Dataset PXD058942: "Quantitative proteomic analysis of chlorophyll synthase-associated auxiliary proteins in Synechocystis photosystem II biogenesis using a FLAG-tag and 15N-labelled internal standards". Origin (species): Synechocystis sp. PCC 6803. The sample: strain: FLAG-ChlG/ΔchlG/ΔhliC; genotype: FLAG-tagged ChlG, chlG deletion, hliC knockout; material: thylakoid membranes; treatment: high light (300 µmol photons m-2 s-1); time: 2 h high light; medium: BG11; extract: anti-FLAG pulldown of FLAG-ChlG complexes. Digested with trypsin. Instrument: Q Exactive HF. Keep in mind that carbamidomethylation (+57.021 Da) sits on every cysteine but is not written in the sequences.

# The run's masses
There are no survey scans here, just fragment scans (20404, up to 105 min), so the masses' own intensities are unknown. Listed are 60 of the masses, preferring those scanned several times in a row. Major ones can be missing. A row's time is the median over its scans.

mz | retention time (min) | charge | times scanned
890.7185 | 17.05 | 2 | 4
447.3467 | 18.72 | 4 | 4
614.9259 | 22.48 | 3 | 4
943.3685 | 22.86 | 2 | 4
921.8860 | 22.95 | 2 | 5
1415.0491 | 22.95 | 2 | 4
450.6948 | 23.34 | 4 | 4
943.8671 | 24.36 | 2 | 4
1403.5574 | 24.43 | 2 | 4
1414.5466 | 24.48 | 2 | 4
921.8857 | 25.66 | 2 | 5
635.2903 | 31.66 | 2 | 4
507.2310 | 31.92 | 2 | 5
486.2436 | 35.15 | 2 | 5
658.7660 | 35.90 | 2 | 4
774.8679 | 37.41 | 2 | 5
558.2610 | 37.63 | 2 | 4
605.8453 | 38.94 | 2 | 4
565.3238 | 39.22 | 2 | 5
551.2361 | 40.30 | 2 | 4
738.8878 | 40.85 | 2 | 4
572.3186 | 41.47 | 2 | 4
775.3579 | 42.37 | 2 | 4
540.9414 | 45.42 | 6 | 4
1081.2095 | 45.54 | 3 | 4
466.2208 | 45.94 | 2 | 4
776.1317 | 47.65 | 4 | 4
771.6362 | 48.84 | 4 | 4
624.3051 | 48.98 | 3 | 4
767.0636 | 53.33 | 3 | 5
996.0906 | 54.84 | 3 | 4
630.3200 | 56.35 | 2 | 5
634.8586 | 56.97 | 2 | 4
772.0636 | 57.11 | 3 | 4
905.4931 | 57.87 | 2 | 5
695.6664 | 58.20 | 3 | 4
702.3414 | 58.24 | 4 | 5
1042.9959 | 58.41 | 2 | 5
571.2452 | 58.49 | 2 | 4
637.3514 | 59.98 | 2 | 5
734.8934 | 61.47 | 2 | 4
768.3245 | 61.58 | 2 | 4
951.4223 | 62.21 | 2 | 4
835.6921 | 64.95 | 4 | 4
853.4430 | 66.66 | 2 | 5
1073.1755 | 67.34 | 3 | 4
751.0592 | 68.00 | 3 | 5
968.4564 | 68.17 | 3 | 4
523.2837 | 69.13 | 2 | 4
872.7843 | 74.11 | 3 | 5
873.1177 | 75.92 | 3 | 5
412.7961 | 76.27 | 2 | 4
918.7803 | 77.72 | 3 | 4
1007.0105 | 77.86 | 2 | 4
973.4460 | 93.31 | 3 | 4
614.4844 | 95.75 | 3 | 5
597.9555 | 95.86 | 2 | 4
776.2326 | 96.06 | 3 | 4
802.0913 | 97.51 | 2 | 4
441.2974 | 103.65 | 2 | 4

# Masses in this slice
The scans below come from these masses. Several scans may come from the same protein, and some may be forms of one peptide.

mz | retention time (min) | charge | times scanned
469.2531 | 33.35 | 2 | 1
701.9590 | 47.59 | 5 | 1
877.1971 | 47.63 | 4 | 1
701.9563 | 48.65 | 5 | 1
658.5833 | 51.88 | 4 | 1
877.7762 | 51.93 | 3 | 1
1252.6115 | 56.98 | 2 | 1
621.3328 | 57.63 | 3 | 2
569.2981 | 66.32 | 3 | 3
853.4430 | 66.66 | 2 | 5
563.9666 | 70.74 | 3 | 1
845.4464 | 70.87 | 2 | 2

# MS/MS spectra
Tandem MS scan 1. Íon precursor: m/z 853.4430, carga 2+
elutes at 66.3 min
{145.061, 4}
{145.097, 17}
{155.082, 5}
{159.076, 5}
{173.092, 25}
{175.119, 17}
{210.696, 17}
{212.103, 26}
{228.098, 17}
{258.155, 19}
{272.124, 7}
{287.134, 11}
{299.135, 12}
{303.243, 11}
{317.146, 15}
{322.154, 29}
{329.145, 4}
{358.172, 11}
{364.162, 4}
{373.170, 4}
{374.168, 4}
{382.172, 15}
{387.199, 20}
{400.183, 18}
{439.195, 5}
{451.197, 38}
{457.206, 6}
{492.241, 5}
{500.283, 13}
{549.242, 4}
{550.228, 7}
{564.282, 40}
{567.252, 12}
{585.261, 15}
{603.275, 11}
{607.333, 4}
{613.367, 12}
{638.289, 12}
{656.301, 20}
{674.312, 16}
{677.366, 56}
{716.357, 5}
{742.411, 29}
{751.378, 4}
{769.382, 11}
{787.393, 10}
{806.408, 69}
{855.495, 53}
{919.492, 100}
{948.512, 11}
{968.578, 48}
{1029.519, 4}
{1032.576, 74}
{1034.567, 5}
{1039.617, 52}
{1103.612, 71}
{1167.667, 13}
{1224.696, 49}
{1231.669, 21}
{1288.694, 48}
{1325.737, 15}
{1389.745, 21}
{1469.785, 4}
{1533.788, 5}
Marked peaks: {"175.119": "y1+ +R", "322.154": "y2+ +M(ox)", "451.197": "y3+ +E", "564.282": "y4+ +L", "677.366": "y5+ +L", "806.408": "y6+ +E", "919.492": "y7+ +L", "1032.576": "y8+ +L", "1103.612": "y9+ +A", "1231.669": "y10+ +Q", "1288.694": "y11+ +G", "1389.745": "y12+ +T", "1533.788": "y14+ +GS", "173.092": "b2+ +AT", "317.146": "b4+ +GS", "603.275": "b7+ +TGQ", "674.312": "b8+ +A", "787.393": "b9+ +L", "1029.519": "b11+ +LE", "258.155": "y2-CH4SO+", "387.199": "y3-CH4SO+", "500.283": "y4-CH4SO+", "613.367": "y5-CH4SO+", "742.411": "y6-CH4SO+", "855.495": "y7-CH4SO+", "968.578": "y8-CH4SO+", "1039.617": "y9-CH4SO+", "1167.667": "y10-CH4SO+", "607.333": "y10-H2O++", "1224.696": "y11-CH4SO+", "1325.737": "y12-CH4SO+", "155.082": "b2-H2O+", "212.103": "b3-H2O+", "299.135": "b4-H2O+", "400.183": "b5-H2O+", "457.206": "b6-H2O+", "585.261": "b7-H2O+", "656.301": "b8-H2O+", "769.382": "b9-H2O+", "145.097": "a2+", "145.061": "internal GS", "159.076": "internal TG", "287.134": "internal TGQ", "358.172": "internal TGQA", "374.168": "internal STGQ"}
Match: ATGSTGQALLELLEM(ox)R
Estimated probability: 99%

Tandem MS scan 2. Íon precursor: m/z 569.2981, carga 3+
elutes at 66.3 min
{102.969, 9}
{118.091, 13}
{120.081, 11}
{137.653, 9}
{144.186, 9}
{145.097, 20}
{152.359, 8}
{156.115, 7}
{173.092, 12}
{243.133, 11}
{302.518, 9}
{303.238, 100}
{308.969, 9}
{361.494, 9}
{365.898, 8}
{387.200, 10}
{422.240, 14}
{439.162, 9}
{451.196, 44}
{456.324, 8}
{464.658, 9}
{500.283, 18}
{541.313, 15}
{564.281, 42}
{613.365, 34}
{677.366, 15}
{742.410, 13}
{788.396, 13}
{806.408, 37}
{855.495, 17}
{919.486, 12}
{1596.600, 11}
The same neutral mass as scan 1, in a different charge state and at about the same time. The peaks in common include that scan's b2+, y3+, y4+, y5+, y6+ and y7+.
Marked peaks: {"451.196": "y3+ +EM(ox)R", "564.281": "y4+ +L", "677.366": "y5+ +L", "806.408": "y6+ +E", "919.486": "y7+ +L", "173.092": "b2+ +AT", "387.200": "y3-CH4SO+", "500.283": "y4-CH4SO+", "613.365": "y5-CH4SO+", "742.410": "y6-CH4SO+", "788.396": "y6-H2O+", "855.495": "y7-CH4SO+", "145.097": "a2+"}
Match: ATGSTGQALLELLEM(ox)R
Estimated probability: 90%

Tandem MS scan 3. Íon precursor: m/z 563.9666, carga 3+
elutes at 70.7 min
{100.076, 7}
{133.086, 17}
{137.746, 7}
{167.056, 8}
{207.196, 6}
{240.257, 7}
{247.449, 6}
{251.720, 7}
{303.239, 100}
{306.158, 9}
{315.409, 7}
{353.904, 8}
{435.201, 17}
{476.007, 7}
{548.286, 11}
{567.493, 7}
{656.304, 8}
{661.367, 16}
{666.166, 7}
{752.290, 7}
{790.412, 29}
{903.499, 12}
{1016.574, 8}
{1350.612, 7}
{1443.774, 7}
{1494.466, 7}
Against scan 1, the neutral mass is about 15.99 Da lighter. Moved by the same mass: that scan's y2+ to 306.158, y3+ to 435.201, y4+ to 548.286, y5+ to 661.367, y6+ to 790.412.
Marked peaks: {"306.158": "y2+ +MR", "435.201": "y3+ +E", "548.286": "y4+ +L", "661.367": "y5+ +L", "790.412": "y6+ +E", "903.499": "y7+ +L", "1016.574": "y8+ +L", "656.304": "b8-H2O+"}
Match: ATGSTGQALLELLEMR
Estimated probability: 90%

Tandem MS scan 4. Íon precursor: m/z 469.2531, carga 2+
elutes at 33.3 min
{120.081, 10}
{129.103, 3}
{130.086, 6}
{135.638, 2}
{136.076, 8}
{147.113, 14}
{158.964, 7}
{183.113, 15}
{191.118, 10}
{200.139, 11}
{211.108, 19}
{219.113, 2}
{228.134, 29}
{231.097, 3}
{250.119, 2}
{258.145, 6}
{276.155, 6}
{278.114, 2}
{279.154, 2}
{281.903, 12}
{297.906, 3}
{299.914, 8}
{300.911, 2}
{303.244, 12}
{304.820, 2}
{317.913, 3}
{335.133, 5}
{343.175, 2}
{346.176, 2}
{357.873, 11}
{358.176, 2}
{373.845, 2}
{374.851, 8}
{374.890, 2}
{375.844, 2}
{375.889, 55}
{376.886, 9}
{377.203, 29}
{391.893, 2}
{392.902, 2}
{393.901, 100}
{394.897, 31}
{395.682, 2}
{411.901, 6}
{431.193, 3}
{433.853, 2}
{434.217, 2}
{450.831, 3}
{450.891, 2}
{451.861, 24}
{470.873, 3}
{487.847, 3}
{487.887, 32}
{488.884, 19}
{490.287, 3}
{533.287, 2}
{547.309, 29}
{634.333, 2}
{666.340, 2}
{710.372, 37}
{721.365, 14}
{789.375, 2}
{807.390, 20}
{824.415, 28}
Marked peaks: {"147.113": "y1+ +K", "276.155": "y2+ +E", "377.203": "y3+ +T", "490.287": "y4+ +I", "547.309": "y5+ +G", "710.372": "y6+ +Y", "824.415": "y7+ +N", "228.134": "b2+ +LN", "129.103": "y1-H2O+", "130.086": "y1-NH3+", "258.145": "y2-H2O+", "807.390": "y7-NH3+", "211.108": "b2-NH3+", "431.193": "b4-NH3+", "200.139": "a2+", "335.133": "internal NYG", "136.076": "Imm-Y"}
Match: LNYGITEK
Estimated probability: 99%
Another precursor seems to contribute: AFSTVVCR (2+, m/z 470.24): b2+ 219.113, y3+ 434.217, y4+ 533.287, y5+ 634.333, y6+ 721.365

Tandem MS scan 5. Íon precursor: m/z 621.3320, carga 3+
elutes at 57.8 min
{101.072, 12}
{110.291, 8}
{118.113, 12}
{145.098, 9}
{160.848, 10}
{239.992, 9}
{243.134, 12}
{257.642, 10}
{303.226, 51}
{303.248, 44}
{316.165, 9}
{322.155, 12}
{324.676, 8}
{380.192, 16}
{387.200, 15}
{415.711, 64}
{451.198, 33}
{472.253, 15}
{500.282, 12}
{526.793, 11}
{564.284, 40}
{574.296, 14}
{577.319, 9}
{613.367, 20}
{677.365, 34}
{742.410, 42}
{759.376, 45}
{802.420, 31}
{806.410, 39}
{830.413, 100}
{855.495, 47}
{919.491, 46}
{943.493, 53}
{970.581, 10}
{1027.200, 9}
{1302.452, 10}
Relative to scan 2, this peptide measures about 156.10 Da heavier. The peaks in common include scan 2's y3+, y4+, y5+, y6+ and y7+.
Marked peaks: {"322.155": "y2+ +M(ox)R", "451.198": "y3+ +E", "564.284": "y4+ +L", "677.365": "y5+ +L", "806.410": "y6+ +E", "919.491": "y7+ +L", "574.296": "b6+", "316.165": "b7++ +G", "759.376": "b8+ +Q", "380.192": "b8++", "830.413": "b9+ +A", "415.711": "b9++", "943.493": "b10+ +L", "472.253": "b10++", "387.200": "y3-CH4SO+", "500.282": "y4-CH4SO+", "613.367": "y5-CH4SO+", "742.410": "y6-CH4SO+", "855.495": "y7-CH4SO+", "802.420": "a9+", "243.134": "internal LE", "101.072": "Imm-Q"}
Match: RATGSTGQALLELLEM(ox)R
Estimated probability: 99%

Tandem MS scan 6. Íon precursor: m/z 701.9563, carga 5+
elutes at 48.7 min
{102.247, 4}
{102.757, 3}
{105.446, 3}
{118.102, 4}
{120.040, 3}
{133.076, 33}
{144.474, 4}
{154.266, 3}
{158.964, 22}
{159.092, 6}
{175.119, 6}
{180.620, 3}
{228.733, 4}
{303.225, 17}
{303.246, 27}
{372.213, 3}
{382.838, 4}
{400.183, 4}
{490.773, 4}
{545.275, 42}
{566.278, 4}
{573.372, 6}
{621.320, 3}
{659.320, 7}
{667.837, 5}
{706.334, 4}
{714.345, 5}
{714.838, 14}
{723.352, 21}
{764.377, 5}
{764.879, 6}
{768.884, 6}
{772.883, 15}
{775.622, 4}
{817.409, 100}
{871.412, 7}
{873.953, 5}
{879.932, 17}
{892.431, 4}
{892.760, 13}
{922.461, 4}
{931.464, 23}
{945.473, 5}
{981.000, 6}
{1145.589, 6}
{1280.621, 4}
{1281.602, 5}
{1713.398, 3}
Marked peaks: {"175.119": "y1+ +R", "573.372": "y5+", "768.884": "y13++", "817.409": "y14++ +P", "545.275": "y14+++", "873.953": "y15++ +I", "931.464": "y16++ +D", "981.000": "y17++ +V", "945.473": "b8+", "1145.589": "b10+ +TV", "659.320": "b12++ +N(deam)G", "723.352": "b13++ +Q", "772.883": "b14++ +V", "879.932": "b16++ +VD", "922.461": "y16-H2O++", "714.345": "b13-H2O++", "714.838": "b13-NH3++", "764.377": "b14-NH3++", "400.183": "internal VN(deam)GQ", "764.879": "b14-NH3++ M+1"}
Match: QLVCHGHITVN(deam)GQVVDIPSYQCRPGDIVSVR via the M+1 peak
Estimated probability: 90%

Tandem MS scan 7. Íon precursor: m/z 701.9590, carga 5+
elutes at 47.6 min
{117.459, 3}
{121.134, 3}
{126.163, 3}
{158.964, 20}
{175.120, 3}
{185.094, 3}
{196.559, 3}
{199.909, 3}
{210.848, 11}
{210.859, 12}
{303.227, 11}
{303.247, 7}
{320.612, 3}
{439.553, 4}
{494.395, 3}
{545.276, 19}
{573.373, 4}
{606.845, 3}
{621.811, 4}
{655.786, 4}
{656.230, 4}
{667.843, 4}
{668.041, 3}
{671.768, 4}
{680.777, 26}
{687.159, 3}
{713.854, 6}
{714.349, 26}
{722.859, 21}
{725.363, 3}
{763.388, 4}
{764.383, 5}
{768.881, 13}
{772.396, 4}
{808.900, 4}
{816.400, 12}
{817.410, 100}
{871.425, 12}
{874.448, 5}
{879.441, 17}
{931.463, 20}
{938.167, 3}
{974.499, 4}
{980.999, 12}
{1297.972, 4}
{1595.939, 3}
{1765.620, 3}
Marked peaks: {"175.120": "y1+ +R", "573.373": "y5+", "725.363": "y12++", "768.881": "y13++ +S", "817.410": "y14++ +P", "545.276": "y14+++", "931.463": "y16++ +DI", "980.999": "y17++ +V", "439.553": "b12+++", "722.859": "b13++ +Q", "772.396": "b14++ +V", "879.441": "b16++ +VD", "808.900": "y14-NH3++", "621.811": "b11-NH3++", "713.854": "b13-H2O++", "714.349": "b13-NH3++", "763.388": "b14-H2O++", "185.094": "internal PS"}
Match: QLVCHGHITVNGQVVDIPSYQCRPGDIVSVR via the M+2 peak
Estimated probability: 90%

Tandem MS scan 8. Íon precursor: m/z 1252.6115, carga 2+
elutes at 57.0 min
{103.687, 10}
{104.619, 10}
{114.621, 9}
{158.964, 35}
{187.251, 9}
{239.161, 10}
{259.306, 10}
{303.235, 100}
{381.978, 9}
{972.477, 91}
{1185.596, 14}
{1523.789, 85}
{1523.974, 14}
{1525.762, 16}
Marked peaks: {"972.477": "y8+", "1185.596": "y10+ +NV", "1523.789": "y14+"}
Match: LVETNM(ox)EFPGLANVPSHLEFDK via the M+1 peak
Estimated probability: 60%

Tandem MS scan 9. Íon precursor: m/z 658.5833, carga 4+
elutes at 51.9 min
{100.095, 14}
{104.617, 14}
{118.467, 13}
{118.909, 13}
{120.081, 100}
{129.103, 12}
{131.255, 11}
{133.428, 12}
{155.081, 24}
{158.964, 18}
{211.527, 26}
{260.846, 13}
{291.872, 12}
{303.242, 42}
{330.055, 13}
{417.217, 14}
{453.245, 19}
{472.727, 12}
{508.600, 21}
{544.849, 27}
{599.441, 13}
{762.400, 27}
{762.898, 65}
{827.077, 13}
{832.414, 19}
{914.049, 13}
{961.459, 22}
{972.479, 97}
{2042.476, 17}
Marked peaks: {"972.479": "y8+", "762.400": "y14++", "508.600": "y14+++", "832.414": "b7+", "961.459": "b8+ +E", "129.103": "y1-H2O+", "472.727": "b8-NH3++", "155.081": "internal PG", "453.245": "internal PGLAN", "120.081": "Imm-F"}
Match: KLVETNM(ox)EFPGLANVPSHLEFDK
Estimated probability: 60%

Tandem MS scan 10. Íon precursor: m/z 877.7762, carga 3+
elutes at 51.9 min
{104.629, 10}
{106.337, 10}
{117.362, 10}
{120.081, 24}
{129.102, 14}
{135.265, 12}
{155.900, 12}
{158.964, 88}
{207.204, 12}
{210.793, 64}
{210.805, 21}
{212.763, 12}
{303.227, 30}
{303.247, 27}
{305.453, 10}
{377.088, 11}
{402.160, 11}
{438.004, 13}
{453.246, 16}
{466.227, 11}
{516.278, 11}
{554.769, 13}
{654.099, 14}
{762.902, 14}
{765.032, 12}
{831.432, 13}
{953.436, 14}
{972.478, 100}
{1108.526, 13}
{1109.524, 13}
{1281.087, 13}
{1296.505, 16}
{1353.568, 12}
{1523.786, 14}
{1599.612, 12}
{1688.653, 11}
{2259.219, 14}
Marked peaks: {"972.478": "y8+", "1523.786": "y14+", "1108.526": "b9+", "554.769": "b9++", "129.102": "y1-H2O+", "453.246": "internal PGLAN", "120.081": "Imm-F", "1109.524": "b9+ M+1"}
Match: KLVETNM(ox)EFPGLANVPSHLEFDK
Estimated probability: 60%

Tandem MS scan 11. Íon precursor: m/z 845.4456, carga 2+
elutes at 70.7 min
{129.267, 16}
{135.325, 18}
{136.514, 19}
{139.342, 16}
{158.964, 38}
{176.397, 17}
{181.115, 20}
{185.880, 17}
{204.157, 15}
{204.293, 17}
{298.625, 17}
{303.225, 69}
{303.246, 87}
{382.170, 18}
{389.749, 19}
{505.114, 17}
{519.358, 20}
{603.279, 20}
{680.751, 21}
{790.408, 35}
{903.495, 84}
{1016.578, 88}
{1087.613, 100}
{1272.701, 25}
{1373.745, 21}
Same neutral mass as scan 3, at another charge and at about the same time. Shared peaks include scan 3's y6+, y7+ and y8+.
Marked peaks: {"790.408": "y6+", "903.495": "y7+ +L", "1016.578": "y8+ +L", "1087.613": "y9+ +A", "1272.701": "y11+ +GQ", "1373.745": "y12+ +T", "603.279": "b7+"}
Match: ATGSTGQALLELLEMR
Estimated probability: 90%

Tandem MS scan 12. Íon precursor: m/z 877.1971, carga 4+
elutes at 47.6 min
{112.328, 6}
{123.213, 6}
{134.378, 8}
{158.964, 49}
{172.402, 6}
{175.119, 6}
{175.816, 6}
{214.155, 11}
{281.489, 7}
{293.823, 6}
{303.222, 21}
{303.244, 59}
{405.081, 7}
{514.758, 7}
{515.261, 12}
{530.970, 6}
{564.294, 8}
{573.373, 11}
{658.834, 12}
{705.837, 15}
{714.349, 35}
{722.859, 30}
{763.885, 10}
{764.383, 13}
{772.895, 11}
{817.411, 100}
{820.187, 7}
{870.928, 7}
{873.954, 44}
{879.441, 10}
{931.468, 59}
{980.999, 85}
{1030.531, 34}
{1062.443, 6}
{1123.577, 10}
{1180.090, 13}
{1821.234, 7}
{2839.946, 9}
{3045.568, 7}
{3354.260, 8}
Marked peaks: {"175.119": "y1+ +R", "573.373": "y5+", "817.411": "y14++", "873.954": "y15++ +I", "931.468": "y16++ +D", "980.999": "y17++ +V", "1030.531": "y18++ +V", "1180.090": "y21++ +NGQ", "658.834": "b12++", "722.859": "b13++ +Q", "515.261": "b14+++ +V", "879.441": "b16++ +VD", "514.758": "b9-H2O++", "564.294": "b10-H2O++", "714.349": "b13-NH3++", "763.885": "b14-NH3++", "870.928": "b16-NH3++", "214.155": "a2+", "764.383": "b14-NH3++ M+1"}
Match: QLVCHGHITVNGQVVDIPSYQCRPGDIVSVR via the M+2 peak
Estimated probability: 90%

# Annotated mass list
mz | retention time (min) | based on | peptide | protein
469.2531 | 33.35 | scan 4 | LNYGITEK | rpsD
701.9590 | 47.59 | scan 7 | QLVCHGHITVNGQVVDIPSYQCRPGDIVSVR via the M+2 peak | rpsD
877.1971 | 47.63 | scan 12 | QLVCHGHITVNGQVVDIPSYQCRPGDIVSVR via the M+2 peak | rpsD
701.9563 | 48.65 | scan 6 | QLVCHGHITVN(deam)GQVVDIPSYQCRPGDIVSVR via the M+1 peak | rpsD
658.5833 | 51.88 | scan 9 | KLVETNM(ox)EFPGLANVPSHLEFDK (uncertain) | rpsD, if the peptide is right
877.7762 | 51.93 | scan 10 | KLVETNM(ox)EFPGLANVPSHLEFDK (uncertain) | rpsD, if the peptide is right
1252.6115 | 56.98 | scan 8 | LVETNM(ox)EFPGLANVPSHLEFDK via the M+1 peak (uncertain) | rpsD, if the peptide is right
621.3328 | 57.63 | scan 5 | RATGSTGQALLELLEM(ox)R | rpsD
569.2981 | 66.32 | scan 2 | ATGSTGQALLELLEM(ox)R | rpsD
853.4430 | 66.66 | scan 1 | ATGSTGQALLELLEM(ox)R | rpsD
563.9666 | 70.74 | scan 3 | ATGSTGQALLELLEMR | rpsD
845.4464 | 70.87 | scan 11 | ATGSTGQALLELLEMR | rpsD

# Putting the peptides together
- Scans 1, 2, 3, 4, 5, 6, 7, 11 and 12: 4 peptides of Small ribosomal subunit protein uS4 (rpsD, P48939). These scans cover residues 57-64, 75-91 and 110-140 of its 202 residues. Scans 8, 9 and 10 may belong here too.